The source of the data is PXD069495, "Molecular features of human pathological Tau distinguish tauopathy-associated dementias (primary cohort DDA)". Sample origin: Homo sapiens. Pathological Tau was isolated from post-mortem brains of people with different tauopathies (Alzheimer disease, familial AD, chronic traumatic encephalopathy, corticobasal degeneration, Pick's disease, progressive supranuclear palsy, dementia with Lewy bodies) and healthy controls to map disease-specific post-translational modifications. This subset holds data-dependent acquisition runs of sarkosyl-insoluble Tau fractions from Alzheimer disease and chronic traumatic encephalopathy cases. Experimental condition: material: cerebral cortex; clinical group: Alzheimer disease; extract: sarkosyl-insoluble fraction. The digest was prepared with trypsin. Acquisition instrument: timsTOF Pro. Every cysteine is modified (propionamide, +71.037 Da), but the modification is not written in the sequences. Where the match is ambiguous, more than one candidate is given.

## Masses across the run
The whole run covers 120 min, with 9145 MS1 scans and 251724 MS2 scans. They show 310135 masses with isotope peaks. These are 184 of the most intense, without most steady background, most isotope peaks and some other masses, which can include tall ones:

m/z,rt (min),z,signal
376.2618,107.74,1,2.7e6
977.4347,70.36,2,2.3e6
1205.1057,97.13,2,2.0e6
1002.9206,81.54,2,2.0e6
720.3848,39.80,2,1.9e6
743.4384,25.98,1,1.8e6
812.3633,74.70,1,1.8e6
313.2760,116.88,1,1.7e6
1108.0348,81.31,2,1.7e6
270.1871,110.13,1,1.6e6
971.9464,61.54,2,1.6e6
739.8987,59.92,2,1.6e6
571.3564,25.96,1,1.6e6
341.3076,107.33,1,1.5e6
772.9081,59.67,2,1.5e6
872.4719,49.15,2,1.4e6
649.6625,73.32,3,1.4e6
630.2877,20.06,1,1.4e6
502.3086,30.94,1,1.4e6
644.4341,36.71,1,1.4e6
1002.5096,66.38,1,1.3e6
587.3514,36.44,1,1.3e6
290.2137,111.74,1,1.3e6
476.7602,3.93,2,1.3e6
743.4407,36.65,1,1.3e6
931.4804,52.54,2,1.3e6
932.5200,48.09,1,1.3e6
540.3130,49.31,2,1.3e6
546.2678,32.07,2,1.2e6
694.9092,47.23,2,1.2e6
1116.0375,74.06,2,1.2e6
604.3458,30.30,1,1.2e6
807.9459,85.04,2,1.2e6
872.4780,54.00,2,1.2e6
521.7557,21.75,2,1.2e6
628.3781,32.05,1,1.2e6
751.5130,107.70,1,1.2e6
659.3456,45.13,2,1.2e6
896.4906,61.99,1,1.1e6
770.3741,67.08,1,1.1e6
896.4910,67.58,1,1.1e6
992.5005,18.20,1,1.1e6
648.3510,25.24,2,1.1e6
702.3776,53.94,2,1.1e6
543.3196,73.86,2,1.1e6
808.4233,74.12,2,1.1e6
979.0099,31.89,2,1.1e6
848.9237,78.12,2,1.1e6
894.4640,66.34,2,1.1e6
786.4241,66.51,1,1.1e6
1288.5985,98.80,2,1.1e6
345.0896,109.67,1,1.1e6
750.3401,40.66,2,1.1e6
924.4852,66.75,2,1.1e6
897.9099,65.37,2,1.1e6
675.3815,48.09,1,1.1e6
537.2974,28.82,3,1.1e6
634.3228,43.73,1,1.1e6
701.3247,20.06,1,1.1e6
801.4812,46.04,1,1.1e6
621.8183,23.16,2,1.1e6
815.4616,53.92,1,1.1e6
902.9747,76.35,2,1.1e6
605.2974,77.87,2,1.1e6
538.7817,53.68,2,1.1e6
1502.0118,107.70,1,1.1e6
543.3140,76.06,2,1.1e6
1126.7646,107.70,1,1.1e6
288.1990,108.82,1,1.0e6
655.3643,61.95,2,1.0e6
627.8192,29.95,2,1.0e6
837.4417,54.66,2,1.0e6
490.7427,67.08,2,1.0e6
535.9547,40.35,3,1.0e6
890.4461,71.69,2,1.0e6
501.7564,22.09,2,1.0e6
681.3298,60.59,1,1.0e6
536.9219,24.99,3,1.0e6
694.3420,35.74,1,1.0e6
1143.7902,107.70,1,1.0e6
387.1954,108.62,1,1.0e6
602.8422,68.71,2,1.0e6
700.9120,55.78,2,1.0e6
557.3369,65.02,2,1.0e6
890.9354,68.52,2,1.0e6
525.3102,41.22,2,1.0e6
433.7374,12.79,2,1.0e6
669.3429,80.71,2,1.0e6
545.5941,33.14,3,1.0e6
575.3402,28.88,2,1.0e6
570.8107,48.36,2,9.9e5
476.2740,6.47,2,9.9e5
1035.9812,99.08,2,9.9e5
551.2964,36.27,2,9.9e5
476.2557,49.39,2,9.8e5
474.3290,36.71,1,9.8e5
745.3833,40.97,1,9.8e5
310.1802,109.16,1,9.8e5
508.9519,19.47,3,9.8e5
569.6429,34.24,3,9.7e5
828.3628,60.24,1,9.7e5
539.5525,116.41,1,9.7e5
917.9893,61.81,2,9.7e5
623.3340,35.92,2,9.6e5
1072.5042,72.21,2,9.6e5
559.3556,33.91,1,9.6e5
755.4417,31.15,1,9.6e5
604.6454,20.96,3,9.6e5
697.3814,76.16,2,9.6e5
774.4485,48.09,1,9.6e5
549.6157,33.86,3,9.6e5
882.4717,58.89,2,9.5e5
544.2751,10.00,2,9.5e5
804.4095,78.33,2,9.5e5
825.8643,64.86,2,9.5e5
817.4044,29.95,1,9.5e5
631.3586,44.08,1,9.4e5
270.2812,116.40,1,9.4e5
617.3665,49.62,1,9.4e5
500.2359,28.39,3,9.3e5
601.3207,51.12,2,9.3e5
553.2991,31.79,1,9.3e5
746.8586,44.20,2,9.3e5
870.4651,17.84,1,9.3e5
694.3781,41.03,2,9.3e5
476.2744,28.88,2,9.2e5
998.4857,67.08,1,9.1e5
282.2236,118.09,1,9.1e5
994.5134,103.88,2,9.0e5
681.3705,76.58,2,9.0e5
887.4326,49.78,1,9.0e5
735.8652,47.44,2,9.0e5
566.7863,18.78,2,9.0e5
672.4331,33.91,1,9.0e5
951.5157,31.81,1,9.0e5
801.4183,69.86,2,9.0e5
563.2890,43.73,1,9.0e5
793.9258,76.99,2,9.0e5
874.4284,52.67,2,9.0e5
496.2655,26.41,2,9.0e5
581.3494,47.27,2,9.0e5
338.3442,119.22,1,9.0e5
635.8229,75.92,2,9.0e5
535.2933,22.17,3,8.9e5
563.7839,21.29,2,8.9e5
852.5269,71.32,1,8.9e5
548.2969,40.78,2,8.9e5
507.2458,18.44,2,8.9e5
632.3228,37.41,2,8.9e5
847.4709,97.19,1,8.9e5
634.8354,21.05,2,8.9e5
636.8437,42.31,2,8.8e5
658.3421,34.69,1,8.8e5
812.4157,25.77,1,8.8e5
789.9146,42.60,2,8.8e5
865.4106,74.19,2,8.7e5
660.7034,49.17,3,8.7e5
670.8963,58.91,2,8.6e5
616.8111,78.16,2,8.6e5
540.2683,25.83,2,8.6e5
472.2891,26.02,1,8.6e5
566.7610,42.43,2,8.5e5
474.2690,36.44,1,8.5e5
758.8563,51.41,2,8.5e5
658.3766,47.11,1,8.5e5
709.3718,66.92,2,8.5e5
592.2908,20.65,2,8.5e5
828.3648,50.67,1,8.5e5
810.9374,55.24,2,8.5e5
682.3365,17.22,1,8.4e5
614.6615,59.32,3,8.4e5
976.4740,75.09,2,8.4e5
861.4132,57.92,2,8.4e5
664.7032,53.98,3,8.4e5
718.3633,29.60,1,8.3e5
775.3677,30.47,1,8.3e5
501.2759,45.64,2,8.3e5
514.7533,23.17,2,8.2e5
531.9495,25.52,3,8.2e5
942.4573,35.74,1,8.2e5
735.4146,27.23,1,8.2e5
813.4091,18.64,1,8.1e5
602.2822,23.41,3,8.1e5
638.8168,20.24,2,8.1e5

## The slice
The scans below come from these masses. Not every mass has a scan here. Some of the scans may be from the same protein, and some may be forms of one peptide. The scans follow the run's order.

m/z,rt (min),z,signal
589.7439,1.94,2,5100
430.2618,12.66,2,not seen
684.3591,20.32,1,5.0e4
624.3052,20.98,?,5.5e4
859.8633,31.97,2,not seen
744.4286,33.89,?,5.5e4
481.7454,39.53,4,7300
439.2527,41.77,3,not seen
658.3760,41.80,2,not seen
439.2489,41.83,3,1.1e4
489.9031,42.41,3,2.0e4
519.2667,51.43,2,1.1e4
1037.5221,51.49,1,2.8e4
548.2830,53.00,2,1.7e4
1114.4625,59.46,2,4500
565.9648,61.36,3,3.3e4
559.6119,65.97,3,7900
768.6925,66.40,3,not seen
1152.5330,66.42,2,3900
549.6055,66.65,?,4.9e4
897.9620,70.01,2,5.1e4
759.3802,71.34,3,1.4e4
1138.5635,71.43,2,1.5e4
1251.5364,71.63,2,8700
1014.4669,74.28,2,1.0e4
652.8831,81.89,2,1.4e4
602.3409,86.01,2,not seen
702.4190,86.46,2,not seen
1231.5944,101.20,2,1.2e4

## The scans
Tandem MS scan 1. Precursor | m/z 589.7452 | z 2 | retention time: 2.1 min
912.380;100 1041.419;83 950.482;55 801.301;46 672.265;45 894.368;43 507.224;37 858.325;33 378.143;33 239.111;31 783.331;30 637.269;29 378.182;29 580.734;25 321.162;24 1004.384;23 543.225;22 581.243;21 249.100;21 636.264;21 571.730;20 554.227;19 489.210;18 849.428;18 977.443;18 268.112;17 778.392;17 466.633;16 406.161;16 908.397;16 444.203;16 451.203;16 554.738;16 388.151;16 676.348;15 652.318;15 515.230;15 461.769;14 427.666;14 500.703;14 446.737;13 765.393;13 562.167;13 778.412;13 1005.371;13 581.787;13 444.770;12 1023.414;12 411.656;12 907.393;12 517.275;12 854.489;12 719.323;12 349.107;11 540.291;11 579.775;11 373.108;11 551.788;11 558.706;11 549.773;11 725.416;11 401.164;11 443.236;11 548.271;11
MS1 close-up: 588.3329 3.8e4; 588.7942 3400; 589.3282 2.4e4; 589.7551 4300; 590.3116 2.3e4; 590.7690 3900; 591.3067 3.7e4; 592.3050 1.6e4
Assignment: HEEFEEGCK
Chance of being right: 99%
From: Isoform 2 of Glyoxalase domain-containing protein 4 (GLOD4, Q9HC38-2) (or a close relative)
Fragment assignments:
912.380  y7
1041.419  y8
801.301  b6
672.265  b5
894.368  y7-H2O
507.224  y4
858.325  b7
378.143  b3-H2O
239.111  a2
783.331  y6
378.182  y3
580.734  parent-H2O 2+
321.162  y2
543.225  b4
249.100  b2-H2O
636.264  y5
489.210  y4-H2O
406.161  internal EEF
388.151  internal EEF-H2O
515.230  a4
1023.414  y8-H2O
401.164  b6 2+

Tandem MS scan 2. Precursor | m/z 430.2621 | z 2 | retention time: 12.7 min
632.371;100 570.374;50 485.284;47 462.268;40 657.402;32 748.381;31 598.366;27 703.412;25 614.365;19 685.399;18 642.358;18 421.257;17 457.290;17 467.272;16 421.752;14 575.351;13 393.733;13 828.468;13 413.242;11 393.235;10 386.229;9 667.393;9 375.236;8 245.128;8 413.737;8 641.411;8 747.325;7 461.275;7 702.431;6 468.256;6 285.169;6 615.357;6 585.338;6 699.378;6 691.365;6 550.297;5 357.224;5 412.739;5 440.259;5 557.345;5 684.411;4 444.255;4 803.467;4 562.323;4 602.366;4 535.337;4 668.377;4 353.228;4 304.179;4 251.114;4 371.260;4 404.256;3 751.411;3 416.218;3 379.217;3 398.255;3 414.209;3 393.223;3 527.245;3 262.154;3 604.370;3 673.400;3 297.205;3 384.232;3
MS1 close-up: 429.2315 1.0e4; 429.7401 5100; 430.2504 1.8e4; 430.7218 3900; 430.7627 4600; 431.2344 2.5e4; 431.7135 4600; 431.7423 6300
Assignment: none found

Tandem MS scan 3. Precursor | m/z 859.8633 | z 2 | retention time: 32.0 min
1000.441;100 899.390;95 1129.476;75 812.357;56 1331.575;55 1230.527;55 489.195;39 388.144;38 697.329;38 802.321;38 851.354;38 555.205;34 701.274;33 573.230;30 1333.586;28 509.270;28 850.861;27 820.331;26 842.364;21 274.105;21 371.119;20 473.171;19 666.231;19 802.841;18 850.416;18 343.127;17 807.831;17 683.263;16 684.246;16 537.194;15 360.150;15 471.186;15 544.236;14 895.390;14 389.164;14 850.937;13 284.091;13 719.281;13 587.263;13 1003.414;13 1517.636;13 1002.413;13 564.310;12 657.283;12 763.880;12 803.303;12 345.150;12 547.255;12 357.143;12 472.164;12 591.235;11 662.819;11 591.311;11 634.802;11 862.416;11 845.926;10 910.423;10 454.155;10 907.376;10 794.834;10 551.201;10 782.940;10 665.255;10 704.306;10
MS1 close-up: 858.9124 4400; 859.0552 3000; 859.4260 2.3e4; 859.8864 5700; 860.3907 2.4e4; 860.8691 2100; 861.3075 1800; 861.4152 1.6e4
Assignment: NSGETTETSDGMNFTK
Chance of being right: 99%
From: Protein prune homolog 2 (PRUNE2, Q8WUY3)
Fragment assignments:
1000.441  y9
899.390  y8
1129.476  y10
812.357  y7
1331.575  y12
1230.527  y11
489.195  b5
388.144  b4
697.329  y6
802.321  b8-H2O
851.354  parent-NH3 2+
701.274  b7-H2O
509.270  y4
850.861  parent-H2O 2+
820.331  b8
274.105  internal SGE
371.119  b4-NH3
802.841  y15 2+
360.150  a4
471.186  b5-H2O
389.164  internal GETT
719.281  b7
1517.636  y14
657.283  y12-H2O 2+
803.303  b8-NH3
472.164  b5-NH3

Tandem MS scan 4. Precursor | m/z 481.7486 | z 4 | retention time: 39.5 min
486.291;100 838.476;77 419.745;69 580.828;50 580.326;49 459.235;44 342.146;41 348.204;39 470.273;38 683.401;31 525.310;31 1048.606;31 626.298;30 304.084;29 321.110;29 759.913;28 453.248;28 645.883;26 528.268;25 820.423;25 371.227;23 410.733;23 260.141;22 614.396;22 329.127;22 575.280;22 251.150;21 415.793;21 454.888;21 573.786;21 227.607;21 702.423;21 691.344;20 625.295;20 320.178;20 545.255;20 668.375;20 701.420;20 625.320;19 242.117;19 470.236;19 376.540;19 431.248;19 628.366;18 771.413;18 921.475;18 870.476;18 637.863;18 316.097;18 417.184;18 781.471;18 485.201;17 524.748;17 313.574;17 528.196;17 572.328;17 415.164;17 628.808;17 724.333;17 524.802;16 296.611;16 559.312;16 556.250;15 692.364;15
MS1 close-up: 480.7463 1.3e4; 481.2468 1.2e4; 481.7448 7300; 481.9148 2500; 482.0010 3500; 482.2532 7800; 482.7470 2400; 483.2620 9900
Assignment: GEVCCIEPLHSKPELK
Chance of being right: 90%
From: Vacuolar protein sorting-associated protein 8 homolog (VPS8, Q8N3P4)
Fragment assignments:
486.291  y4
838.476  y7
419.745  y7 2+
580.828  y10-NH3 2+
580.326  y10-H2O 2+
348.204  internal PLH
683.401  y6-H2O
1048.606  y9
645.883  y11 2+
371.227  y3-H2O
410.733  y7-H2O 2+
614.396  y5
701.420  y6
524.802  y9 2+

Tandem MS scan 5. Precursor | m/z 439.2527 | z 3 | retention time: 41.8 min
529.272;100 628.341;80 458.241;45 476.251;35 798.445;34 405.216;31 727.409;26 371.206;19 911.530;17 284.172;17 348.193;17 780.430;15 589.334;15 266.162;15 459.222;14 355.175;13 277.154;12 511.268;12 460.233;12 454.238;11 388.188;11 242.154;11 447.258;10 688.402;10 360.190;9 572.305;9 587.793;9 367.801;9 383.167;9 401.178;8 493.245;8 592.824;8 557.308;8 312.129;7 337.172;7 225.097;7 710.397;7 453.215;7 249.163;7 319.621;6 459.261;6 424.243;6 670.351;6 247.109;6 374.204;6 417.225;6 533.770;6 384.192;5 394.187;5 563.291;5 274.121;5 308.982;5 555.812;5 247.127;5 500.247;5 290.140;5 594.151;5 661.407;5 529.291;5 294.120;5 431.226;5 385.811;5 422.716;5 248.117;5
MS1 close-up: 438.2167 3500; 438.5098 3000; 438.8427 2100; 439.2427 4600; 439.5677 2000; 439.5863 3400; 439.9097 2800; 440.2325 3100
Assignment: IQYLAVVASSHK
Chance of being right: 98%
From: Myosin-11 (MYH11, P35749)
Fragment assignments:
529.272  y5
628.341  y6
458.241  y4
476.251  internal QYLA
798.445  y8
405.216  b3
727.409  y7
371.206  y3
911.530  y9
284.172  y2
348.193  internal YLA
780.430  y8-H2O
589.334  b5
266.162  y2-H2O
277.154  internal YL
511.268  y5-H2O
388.188  b3-NH3
447.258  y9-H2O 2+
688.402  b6
572.305  b5-NH3
383.167  internal ASSH
592.824  y11-H2O 2+
312.129  internal SSH
225.097  internal SH
529.291  y10-NH3 2+
294.120  internal SSH-H2O

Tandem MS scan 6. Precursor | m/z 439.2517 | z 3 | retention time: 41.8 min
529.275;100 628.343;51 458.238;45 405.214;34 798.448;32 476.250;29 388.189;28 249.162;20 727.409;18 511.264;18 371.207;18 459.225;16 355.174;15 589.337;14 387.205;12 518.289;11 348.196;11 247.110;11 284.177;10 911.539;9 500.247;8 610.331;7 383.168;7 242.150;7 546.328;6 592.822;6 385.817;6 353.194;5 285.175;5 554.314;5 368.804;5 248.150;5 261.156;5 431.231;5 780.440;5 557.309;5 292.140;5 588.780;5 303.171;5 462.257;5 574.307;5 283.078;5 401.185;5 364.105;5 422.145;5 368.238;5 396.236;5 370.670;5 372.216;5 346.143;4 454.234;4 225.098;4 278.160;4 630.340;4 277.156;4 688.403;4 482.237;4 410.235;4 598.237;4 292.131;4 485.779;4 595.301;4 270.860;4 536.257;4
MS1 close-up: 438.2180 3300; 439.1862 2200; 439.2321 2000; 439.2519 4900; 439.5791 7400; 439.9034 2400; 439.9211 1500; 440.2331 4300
Same precursor as scan 5 and at about the same time. Recurring here: scan 5's y2, y3, y4, y5, y6, y7, y8 and y9.
Assignment: IQYLAVVASSHK
Chance of being right: 99%
From: Myosin-11 (MYH11, P35749)
Fragment assignments:
529.275  y5
628.343  y6
458.238  y4
405.214  b3
798.448  y8
476.250  internal QYLA
388.189  b3-NH3
249.162  internal YL-CO
727.409  y7
511.264  y5-H2O
371.207  y3
589.337  b5
387.205  b3-H2O
348.196  internal YLA
284.177  y2
911.539  y9
610.331  y6-H2O
383.168  internal ASSH
242.150  b2
592.822  y11-H2O 2+
353.194  y3-H2O
780.440  y8-H2O
225.098  internal SH
277.156  internal YL
688.403  b6
292.131  internal QY

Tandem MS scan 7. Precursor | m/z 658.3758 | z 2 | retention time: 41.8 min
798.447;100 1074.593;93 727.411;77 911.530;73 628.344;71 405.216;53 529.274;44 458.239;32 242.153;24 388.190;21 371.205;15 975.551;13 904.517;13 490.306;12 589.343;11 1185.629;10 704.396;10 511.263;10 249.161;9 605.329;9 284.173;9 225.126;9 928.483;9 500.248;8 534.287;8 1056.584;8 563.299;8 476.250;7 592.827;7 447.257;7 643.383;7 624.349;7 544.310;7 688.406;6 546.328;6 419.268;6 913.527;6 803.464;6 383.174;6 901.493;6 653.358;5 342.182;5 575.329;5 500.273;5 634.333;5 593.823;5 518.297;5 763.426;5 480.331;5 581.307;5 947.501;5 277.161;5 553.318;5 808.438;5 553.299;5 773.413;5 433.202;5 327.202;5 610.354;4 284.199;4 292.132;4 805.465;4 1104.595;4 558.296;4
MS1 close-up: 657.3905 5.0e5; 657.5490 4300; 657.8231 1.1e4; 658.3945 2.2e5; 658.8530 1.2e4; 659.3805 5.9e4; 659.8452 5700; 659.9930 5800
Same neutral mass as scan 5, in a different charge state and at about the same time. Shared peaks include scan 5's y2, y3, y4, y5, y6, y7, y8 and y9.
Assignment: IQYLAVVASSHK
Chance of being right: 99%
From: Myosin-11 (MYH11, P35749)
Fragment assignments:
798.447  y8
1074.593  y10
727.411  y7
911.530  y9
628.344  y6
405.216  b3
529.274  y5
458.239  y4
242.153  b2
388.190  b3-NH3
371.205  y3
490.306  a4
589.343  b5
1185.629  y11-NH3
511.263  y5-H2O
284.173  y2
225.126  b2-NH3
1056.584  y10-H2O
476.250  internal QYLA
592.827  y11-H2O 2+
447.257  y9-H2O 2+
688.406  b6
518.297  b4
284.199  internal LAV
292.132  internal QY

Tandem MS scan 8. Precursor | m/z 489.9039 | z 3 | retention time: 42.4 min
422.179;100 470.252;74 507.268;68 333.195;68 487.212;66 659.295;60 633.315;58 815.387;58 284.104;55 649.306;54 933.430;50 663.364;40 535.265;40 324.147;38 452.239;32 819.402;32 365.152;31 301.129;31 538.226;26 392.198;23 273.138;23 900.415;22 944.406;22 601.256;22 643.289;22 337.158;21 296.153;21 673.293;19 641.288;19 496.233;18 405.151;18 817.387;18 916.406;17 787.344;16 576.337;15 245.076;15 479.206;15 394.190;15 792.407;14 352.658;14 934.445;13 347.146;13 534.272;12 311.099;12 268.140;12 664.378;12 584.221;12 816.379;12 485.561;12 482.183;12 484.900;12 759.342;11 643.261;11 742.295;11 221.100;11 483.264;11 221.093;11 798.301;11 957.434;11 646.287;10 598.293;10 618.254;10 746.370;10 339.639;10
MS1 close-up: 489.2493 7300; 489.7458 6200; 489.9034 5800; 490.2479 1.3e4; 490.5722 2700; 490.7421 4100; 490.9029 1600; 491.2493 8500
Assignment: no peptide assigned

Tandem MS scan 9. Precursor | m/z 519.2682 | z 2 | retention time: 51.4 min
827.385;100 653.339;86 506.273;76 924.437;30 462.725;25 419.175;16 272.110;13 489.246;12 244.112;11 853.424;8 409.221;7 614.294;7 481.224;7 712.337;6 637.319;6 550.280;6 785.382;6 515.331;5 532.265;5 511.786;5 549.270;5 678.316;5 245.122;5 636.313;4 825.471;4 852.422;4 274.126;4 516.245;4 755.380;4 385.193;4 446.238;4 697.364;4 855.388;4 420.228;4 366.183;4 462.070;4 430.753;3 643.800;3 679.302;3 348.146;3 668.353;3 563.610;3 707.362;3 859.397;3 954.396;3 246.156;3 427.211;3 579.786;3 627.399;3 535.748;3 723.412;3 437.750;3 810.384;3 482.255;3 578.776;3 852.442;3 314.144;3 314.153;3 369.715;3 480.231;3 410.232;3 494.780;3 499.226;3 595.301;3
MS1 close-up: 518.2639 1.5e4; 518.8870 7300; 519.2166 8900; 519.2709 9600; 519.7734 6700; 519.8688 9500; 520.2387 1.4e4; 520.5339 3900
Assignment: IPCFPYAR
Chance of being right: 99%
From: Ribose-phosphate pyrophosphokinase 1 (PRPS1, P60891) (or a close relative)
Fragment assignments:
827.385  y6
653.339  y5
506.273  y4
924.437  y7
462.725  y7 2+
419.175  internal PCF
272.110  internal PC
489.246  y4-NH3
244.112  internal PC-CO
409.221  y3
532.265  b4
245.122  y4-NH3 2+
636.313  y5-NH3
385.193  b3
246.156  y2

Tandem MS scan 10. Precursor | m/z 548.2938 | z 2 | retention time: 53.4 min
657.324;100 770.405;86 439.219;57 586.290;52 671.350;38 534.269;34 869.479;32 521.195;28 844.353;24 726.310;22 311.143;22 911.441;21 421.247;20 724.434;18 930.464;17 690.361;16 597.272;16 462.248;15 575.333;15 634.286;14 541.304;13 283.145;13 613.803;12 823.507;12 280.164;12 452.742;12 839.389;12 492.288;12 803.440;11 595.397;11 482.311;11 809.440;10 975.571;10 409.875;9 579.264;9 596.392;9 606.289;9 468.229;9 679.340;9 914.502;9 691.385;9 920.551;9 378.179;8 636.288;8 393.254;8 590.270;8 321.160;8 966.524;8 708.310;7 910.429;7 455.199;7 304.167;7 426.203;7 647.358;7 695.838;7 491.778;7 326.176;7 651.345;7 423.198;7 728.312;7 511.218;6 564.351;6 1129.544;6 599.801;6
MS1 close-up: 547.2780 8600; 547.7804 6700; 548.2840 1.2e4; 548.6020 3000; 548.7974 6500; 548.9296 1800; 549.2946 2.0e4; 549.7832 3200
Assignment: no confident match

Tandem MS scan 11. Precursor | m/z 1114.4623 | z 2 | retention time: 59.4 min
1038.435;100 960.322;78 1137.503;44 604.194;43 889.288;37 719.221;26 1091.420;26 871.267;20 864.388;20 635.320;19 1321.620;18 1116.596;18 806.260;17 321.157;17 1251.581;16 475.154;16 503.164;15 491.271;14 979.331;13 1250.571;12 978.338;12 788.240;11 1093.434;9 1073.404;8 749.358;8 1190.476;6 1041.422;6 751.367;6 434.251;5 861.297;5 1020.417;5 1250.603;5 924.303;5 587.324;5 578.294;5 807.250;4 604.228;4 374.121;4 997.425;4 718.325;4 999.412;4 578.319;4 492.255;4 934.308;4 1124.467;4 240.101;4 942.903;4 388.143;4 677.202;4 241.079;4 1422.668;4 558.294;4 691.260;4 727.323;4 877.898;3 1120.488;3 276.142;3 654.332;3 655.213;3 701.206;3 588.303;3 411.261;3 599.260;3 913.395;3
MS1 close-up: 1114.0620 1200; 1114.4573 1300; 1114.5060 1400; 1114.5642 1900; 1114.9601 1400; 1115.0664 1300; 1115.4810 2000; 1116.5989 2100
Assignment: [Acetyl]-CEEEDSTALVCDNGSGLCK
Chance of being right: 99%
From: Actin, aortic smooth muscle (ACTA2, P62736)
Fragment assignments:
1038.435  y9
960.322  b8-H2O
1137.503  y10
604.194  b4
889.288  b7-H2O
719.221  b5
1091.420  b9
864.388  y8
635.320  y6
1321.620  y12
806.260  b6
321.157  y2
1251.581  y11 M+1
475.154  b3
503.164  internal EEED
491.271  y4
1250.571  y11
978.338  b8
788.240  b6-H2O
1073.404  b9-H2O
749.358  y7
1190.476  b10
434.251  y3
1020.417  y9-H2O
578.294  y5
374.121  internal EED
997.425  y18-H2O 2+
1422.668  y13
1120.488  y10-NH3
701.206  b5-H2O

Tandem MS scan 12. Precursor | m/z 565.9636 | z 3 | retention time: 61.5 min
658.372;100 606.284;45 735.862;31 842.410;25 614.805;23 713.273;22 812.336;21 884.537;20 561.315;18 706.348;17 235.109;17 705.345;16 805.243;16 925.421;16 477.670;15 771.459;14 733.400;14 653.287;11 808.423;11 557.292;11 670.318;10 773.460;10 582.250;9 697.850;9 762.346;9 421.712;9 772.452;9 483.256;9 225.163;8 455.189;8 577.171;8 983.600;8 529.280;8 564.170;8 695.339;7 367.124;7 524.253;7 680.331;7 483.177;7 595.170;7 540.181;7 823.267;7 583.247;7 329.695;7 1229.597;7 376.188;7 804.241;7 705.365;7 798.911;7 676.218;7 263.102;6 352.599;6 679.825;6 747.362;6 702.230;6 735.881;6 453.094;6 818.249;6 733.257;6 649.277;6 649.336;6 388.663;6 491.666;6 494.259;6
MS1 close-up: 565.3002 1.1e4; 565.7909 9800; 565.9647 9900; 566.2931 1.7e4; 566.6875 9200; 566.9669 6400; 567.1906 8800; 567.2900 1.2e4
Assignment: TEDTEHVIIPVCLR
Chance of being right: 90%
From: Ubiquitin carboxyl-terminal hydrolase 15 (USP15, Q9Y4E8)
Fragment assignments:
658.372  y5
713.273  b6
812.336  b7
884.537  y7
561.315  y4
925.421  b8
771.459  y6
733.400  y12 2+
983.600  y8
329.695  y5 2+

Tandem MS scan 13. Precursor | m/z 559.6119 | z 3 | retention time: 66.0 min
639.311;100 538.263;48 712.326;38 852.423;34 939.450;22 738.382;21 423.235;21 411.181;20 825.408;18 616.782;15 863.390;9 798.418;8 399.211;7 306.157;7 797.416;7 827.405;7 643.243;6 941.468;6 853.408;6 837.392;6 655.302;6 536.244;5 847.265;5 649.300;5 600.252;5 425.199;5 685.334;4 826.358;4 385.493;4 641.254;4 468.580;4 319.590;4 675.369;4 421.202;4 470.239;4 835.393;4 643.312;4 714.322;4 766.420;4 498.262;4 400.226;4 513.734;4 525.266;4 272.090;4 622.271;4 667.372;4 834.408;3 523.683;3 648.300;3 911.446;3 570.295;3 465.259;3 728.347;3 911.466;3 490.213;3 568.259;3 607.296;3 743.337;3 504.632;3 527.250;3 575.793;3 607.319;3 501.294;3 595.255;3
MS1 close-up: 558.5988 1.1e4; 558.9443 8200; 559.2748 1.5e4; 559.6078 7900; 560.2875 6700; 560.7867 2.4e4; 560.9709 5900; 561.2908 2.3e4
Assignment: VCHLMGINVTDFTR
Chance of being right: 99%
From: Myosin-11 (MYH11, P35749)
Fragment assignments:
639.311  y5
538.263  y4
712.326  b6
852.423  y7
939.450  b8
738.382  y6
423.235  y3
411.181  b3
825.408  b7
797.416  a7
655.302  b5
425.199  internal CHL
470.239  b8 2+
835.393  y7-NH3
622.271  y5-NH3
834.408  y7-H2O
570.295  b10 2+
743.337  b13-NH3 2+

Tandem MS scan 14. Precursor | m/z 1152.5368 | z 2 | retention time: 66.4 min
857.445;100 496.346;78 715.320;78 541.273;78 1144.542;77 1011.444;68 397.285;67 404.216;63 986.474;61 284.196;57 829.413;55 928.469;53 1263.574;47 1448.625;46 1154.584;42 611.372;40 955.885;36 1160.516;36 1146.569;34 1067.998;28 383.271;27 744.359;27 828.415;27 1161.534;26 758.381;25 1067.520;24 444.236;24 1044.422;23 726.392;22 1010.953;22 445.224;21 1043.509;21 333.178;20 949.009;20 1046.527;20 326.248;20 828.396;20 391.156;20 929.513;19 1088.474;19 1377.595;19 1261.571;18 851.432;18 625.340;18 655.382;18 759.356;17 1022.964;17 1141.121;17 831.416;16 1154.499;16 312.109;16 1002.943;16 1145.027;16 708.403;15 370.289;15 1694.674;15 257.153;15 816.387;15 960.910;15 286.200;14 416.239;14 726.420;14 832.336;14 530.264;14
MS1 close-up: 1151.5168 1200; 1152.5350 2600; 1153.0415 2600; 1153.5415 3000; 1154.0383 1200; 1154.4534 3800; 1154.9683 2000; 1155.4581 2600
Assignment: VAILVDDMADTCGTICHAADK
Chance of being right: 99%
From: Ribose-phosphate pyrophosphokinase 1 (PRPS1, P60891) (or a close relative)
Fragment assignments:
857.445  b8
496.346  b5
715.320  y6
541.273  y5
1144.542  b11
397.285  b4
404.216  y4
986.474  y9
284.196  b3
928.469  b9
611.372  b6
1160.516  y10
726.392  b7
1010.953  y18 2+
1043.509  b10
333.178  y3
828.396  y7
1261.571  y11
708.403  b7-H2O

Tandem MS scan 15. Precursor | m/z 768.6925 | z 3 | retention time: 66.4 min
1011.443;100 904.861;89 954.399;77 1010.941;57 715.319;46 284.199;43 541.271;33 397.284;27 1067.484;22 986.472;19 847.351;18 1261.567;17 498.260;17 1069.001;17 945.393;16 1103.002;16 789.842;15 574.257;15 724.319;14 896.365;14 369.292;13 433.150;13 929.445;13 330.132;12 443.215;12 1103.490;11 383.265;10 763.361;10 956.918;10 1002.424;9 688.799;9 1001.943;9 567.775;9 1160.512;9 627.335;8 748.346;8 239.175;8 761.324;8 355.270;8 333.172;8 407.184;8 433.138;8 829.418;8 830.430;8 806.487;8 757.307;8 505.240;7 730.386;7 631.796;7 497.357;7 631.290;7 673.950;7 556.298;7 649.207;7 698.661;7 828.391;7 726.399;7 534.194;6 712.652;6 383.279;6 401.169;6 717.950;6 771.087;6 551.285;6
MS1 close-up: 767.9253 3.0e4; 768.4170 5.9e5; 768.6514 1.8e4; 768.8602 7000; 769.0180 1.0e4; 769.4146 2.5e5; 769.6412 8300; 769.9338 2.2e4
Same neutral mass as scan 14, at another charge and at about the same time. Recurring here: that scan's y3, y5, y6, y7, y9, y10, y11 and y18 2+.
Assignment: VAILVDDMADTCGTICHAADK
Chance of being right: 99%
From: Ribose-phosphate pyrophosphokinase 1 (PRPS1, P60891) (or a close relative)
Fragment assignments:
1011.443  y18 2+ M+1
904.861  y16 2+
954.399  y17 2+
1010.941  y18 2+
715.319  y6
284.199  b3
541.271  y5
397.284  b4
1067.484  y19 2+
986.472  y9
847.351  y15 2+
1261.567  y11
945.393  y17-H2O 2+
1103.002  y20 2+
789.842  y14 2+
724.319  y13 2+
929.445  y8
443.215  internal LVDD
1002.424  y18-NH3 2+
688.799  y12 2+
1001.943  y18-H2O 2+
1160.512  y10
333.172  y3
433.138  internal DDMA
631.796  y11 2+ M+1
631.290  y11 2+
828.391  y7
726.399  b7

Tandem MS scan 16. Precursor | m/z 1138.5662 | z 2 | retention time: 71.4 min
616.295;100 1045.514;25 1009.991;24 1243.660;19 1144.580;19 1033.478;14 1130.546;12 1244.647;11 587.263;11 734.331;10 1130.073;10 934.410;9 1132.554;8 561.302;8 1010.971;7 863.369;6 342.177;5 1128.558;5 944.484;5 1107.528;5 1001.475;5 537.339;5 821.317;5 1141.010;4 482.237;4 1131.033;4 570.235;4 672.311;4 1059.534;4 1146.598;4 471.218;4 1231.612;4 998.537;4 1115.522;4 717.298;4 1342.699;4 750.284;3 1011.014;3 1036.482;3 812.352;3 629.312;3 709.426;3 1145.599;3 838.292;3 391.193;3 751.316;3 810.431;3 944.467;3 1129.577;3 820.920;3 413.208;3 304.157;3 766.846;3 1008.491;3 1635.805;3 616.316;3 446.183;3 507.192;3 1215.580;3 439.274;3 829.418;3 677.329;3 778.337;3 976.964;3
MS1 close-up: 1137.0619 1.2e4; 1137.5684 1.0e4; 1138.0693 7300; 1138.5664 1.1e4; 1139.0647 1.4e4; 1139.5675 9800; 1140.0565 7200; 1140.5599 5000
Assignment: INNACFEAVVVTNTIPQEDK
Chance of being right: 99%
From: Ribose-phosphate pyrophosphokinase 1 (PRPS1, P60891)
Fragment assignments:
616.295  y5
1045.514  y9
1243.660  y11
1144.580  y10
1033.478  b9
587.263  b5
734.331  b6
934.410  b8
1132.554  b10
863.369  b7
342.177  b3
570.235  b5-NH3
1231.612  b11
1115.522  b10-NH3
717.298  b6-NH3
1342.699  y12
944.467  y8
1129.577  parent-H2O 2+
413.208  b4

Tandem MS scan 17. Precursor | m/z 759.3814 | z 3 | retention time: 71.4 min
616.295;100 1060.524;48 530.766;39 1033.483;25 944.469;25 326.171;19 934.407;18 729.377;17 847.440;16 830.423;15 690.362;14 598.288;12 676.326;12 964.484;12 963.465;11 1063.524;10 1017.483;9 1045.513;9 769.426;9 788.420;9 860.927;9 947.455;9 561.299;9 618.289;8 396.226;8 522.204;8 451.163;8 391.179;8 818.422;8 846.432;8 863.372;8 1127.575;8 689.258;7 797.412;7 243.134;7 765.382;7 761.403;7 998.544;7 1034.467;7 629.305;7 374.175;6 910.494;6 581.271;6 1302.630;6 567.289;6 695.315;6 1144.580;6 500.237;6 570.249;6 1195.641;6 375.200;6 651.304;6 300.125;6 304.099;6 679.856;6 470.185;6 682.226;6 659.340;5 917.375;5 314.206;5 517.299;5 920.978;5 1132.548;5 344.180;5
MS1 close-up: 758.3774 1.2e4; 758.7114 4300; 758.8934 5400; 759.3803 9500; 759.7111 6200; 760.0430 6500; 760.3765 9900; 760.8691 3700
The same neutral mass as scan 16, at another charge and at about the same time. Recurring here: that scan's b7, b8, b9, b10, y5, y8, y9 and y10.
Assignment: INNACFEAVVVTNTIPQEDK
Chance of being right: 99%
From: Ribose-phosphate pyrophosphokinase 1 (PRPS1, P60891)
Fragment assignments:
616.295  y5
1033.483  b9
944.469  y8
934.407  b8
729.377  y6
830.423  y7
598.288  y5-H2O
1045.513  y9
522.204  internal ACFE
451.163  internal CFE
391.179  y3
863.372  b7
1144.580  y10
470.185  internal PQED
917.375  b8-NH3
1132.548  b10

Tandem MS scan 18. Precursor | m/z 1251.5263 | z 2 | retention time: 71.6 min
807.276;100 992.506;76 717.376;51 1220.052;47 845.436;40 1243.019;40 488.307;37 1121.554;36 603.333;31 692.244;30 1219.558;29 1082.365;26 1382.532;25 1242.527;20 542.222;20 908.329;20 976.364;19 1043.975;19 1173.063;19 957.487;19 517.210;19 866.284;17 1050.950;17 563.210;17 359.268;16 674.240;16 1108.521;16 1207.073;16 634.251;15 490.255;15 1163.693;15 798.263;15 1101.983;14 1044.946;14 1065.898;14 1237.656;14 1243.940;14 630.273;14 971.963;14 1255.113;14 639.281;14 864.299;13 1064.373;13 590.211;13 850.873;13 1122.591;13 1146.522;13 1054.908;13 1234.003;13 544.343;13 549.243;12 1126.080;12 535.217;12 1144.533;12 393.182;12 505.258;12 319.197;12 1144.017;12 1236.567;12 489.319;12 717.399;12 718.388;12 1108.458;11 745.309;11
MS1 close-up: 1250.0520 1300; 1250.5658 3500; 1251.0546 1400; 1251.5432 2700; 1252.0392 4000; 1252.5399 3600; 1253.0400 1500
Assignment: GGGEDFEDTCGELEFQNDEIVK
Chance of being right: 99%
From: Sodium/calcium exchanger 1 (SLC8A1, P32418)
Fragment assignments:
807.276  b8
992.506  y8
717.376  y6
845.436  y7
1243.019  parent-NH3 2+
488.307  y4
1121.554  y9
603.333  y5
692.244  b7
1082.365  b10
1242.527  parent-H2O 2+
908.329  b9
1043.975  y17 2+
563.210  b6
359.268  y3
674.240  b7-H2O
1064.373  b10-H2O
535.217  a6

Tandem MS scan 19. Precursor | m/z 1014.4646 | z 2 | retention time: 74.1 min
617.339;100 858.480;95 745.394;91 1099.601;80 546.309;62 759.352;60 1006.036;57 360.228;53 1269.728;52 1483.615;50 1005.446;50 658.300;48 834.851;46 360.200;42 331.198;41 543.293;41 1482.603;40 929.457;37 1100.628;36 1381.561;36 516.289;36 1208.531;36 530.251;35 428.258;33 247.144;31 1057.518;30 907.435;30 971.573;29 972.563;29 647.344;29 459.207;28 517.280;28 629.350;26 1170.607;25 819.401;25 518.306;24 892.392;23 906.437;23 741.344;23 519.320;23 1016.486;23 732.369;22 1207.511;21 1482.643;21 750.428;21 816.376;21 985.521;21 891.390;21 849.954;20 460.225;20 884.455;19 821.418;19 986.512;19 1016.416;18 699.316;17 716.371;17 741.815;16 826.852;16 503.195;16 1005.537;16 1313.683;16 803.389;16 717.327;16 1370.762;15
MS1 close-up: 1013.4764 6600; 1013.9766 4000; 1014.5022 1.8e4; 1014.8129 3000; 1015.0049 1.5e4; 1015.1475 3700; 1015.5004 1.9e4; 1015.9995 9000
Assignment: VFIWTCDDASSNTWSPK
Chance of being right: 99%
From: Protein SEC13 homolog (SEC13, P55735)
Fragment assignments:
546.309  b4
360.228  b3
1483.615  y13 M+1
1005.446  parent-H2O 2+
834.851  y14 2+
331.198  y3
1482.603  y13
1381.561  y12
247.144  b2
647.344  b5
517.280  y4
629.350  b5-H2O
819.401  y7
906.437  y8
732.369  y6
1207.511  y11
891.390  y15 2+
821.418  b6
741.815  y13 2+
803.389  b6-H2O
Likely interfering peptide: SELEAQTGLQILQTGVGQR/2 at m/z 1014.54, with y3 360.200, b4 459.207, y5 516.289, y6 617.339, y7 745.394, b7 759.352, b8 816.376, y8 858.480, b9 929.457, b10 1057.518, b11 1170.607, y12 1269.728

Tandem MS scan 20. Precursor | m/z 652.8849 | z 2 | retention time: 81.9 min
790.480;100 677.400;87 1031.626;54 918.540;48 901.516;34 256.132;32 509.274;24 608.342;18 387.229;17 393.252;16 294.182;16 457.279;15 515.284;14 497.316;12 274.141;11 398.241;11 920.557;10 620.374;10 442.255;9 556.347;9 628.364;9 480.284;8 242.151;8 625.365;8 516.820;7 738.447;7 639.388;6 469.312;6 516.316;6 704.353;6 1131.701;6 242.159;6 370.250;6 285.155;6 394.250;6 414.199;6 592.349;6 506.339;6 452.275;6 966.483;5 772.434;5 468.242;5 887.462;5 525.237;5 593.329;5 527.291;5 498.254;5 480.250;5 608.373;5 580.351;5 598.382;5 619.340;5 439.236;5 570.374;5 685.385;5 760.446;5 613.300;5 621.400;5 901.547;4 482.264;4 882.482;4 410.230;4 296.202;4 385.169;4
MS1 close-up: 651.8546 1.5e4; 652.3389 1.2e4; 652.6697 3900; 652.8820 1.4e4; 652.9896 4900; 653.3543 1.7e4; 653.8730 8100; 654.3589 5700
Assignment: SSVLQLGNIVFK
Chance of being right: 99%
From: Myosin-11 (MYH11, P35749)
Fragment assignments:
790.480  y7
677.400  y6
1031.626  y9
918.540  y8
901.516  y8-NH3
256.132  b3-H2O
387.229  b4
393.252  y3
294.182  y2
515.284  b5
274.141  b3
398.241  internal LGNI
620.374  y5
628.364  b6
242.151  internal LQ
516.820  y9 2+ M+1
516.316  y9 2+
285.155  internal LGN
506.339  y4
498.254  b5-NH3
685.385  b7

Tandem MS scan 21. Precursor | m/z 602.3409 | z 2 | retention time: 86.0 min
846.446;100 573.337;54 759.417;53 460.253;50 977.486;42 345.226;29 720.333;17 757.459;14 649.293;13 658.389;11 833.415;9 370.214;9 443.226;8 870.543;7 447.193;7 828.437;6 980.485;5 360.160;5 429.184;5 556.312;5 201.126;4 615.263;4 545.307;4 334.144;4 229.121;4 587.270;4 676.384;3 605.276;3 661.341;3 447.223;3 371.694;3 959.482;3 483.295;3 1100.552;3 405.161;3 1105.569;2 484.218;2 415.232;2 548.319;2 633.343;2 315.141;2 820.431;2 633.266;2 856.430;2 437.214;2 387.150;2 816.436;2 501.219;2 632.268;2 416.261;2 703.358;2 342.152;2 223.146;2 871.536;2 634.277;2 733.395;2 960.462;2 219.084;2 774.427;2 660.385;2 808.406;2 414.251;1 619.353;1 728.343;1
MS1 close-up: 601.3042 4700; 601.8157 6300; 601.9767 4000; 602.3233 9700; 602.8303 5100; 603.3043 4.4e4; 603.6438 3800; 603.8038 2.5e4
Assignment: DAFLVLEQLR
Chance of being right: 55%
Lower-ranked matches: none of these, 45%
From: Myosin-11 (MYH11, P35749), if the peptide is right
Fragment assignments:
757.459  y6
658.389  y5
870.543  y7
545.307  y4
334.144  b3
447.223  b4
416.261  y3

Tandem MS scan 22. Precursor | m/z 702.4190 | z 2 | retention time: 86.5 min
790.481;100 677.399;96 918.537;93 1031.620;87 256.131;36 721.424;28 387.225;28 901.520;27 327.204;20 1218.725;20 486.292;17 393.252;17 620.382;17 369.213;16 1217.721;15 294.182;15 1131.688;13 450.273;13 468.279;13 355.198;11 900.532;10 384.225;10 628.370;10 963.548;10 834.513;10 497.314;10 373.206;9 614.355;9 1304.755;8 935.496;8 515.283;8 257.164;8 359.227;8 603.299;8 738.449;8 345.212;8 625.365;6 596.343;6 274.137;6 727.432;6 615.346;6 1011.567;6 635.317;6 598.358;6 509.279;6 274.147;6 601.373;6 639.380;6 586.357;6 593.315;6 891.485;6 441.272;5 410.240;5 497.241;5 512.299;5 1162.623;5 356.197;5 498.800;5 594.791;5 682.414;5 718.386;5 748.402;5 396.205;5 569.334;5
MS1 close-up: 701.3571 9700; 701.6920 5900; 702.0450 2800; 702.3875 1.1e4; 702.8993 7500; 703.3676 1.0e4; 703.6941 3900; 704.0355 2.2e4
Compared with scan 20, the neutral mass is about 99.07 Da heavier. The peaks in common include scan 20's y2, y3, y5, y6, y7, y8 and y9. Shifted by that mass: that scan's b3 to 373.206 (b4 here), b4 to 486.292 (b5 here), b5 to 614.355 (b6 here), b6 to 727.432 (b7 here).
Assignment: VSSVLQLGNIVFK
Chance of being right: 99%
From: Myosin-11 (MYH11, P35749)
Fragment assignments:
790.481  y7
677.399  y6
918.537  y8
1031.620  y9
256.131  b3-H2O
387.225  y7-NH3 2+
901.520  y8-NH3
327.204  internal NIV
1218.725  y11 M+1
486.292  b5
393.252  y3
620.382  y5
1217.721  y11
294.182  y2
468.279  b5-H2O
355.198  b4-H2O
384.225  internal GNIV
373.206  b4
614.355  b6
1304.755  y12
345.212  a4
596.343  b6-H2O
274.137  b3
727.432  b7
1011.567  b10
586.357  a6

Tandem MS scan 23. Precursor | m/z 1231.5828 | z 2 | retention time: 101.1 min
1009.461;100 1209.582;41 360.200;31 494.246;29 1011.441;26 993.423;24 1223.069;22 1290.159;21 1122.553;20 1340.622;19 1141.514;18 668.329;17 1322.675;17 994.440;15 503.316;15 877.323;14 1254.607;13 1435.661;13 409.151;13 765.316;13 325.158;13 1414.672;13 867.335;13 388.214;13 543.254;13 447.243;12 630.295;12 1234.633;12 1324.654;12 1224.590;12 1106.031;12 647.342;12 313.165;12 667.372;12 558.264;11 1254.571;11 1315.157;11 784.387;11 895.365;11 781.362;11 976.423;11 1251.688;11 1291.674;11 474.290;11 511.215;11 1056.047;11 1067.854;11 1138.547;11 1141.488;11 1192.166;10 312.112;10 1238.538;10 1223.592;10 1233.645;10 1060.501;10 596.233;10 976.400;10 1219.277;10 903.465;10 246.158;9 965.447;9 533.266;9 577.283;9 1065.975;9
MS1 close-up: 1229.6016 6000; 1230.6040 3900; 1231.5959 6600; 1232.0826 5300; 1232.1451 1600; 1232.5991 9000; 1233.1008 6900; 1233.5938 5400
Assignment: GMIIEHEGDRPSSKTEIEMDGK picked at isotope +3
Chance of being right: 60%
Lower-ranked matches: RGQEHDPFCPRSNPLYMTSR, 15%; none of these, 25%
From: Sodium/calcium exchanger 1 (SLC8A1, P32418), if the peptide is right
Fragment assignments for the leading candidate:
1224.590  y11
1138.547  b10

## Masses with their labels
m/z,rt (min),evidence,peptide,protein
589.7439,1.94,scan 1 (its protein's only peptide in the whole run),HEEFEEGCK,GLOD4 (or a close relative) (rests on one peptide)
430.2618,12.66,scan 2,unknown,-
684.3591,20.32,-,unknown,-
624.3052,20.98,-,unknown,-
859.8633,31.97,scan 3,NSGETTETSDGMNFTK,PRUNE2
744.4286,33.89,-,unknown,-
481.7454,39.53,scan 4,GEVCCIEPLHSKPELK,VPS8
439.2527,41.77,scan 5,IQYLAVVASSHK,MYH11
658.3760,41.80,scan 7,IQYLAVVASSHK,MYH11
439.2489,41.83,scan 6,IQYLAVVASSHK,MYH11
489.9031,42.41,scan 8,unknown,-
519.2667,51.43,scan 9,IPCFPYAR,PRPS1 (or a close relative)
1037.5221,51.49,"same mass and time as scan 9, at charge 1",IPCFPYAR,PRPS1 (or a close relative)
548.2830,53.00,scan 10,unknown,-
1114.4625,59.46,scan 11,[Acetyl]-CEEEDSTALVCDNGSGLCK,ACTA2
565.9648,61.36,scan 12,TEDTEHVIIPVCLR,USP15
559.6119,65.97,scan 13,VCHLMGINVTDFTR,MYH11
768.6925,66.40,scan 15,VAILVDDMADTCGTICHAADK,PRPS1 (or a close relative)
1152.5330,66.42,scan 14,VAILVDDMADTCGTICHAADK,PRPS1 (or a close relative)
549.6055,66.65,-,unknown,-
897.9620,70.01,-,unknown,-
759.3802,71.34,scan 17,INNACFEAVVVTNTIPQEDK,PRPS1
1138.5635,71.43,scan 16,INNACFEAVVVTNTIPQEDK,PRPS1
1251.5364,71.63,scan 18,GGGEDFEDTCGELEFQNDEIVK,SLC8A1
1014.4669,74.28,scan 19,VFIWTCDDASSNTWSPK,SEC13
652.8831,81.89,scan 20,SSVLQLGNIVFK,MYH11
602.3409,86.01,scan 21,DAFLVLEQLR (uncertain),"MYH11, if the peptide is right"
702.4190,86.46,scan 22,VSSVLQLGNIVFK,MYH11
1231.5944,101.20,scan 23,GMIIEHEGDRPSSKTEIEMDGK picked at isotope +3 (uncertain),"SLC8A1, if the peptide is right"

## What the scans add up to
- Scans 5, 6, 7, 13, 20 and 22: 4 peptides of Myosin-11 (MYH11, P35749). These scans cover residues 192-203, 350-362 and 381-394 of its 1972 residues. Scan 21 may belong here too.
- Scans 9, 14, 15, 16 and 17: 3 peptides of Ribose-phosphate pyrophosphokinase 1 (PRPS1, P60891). These scans cover residues 89-96, 215-235 and 261-280 of its 318 residues. 2 of the peptides could also come from a close relative.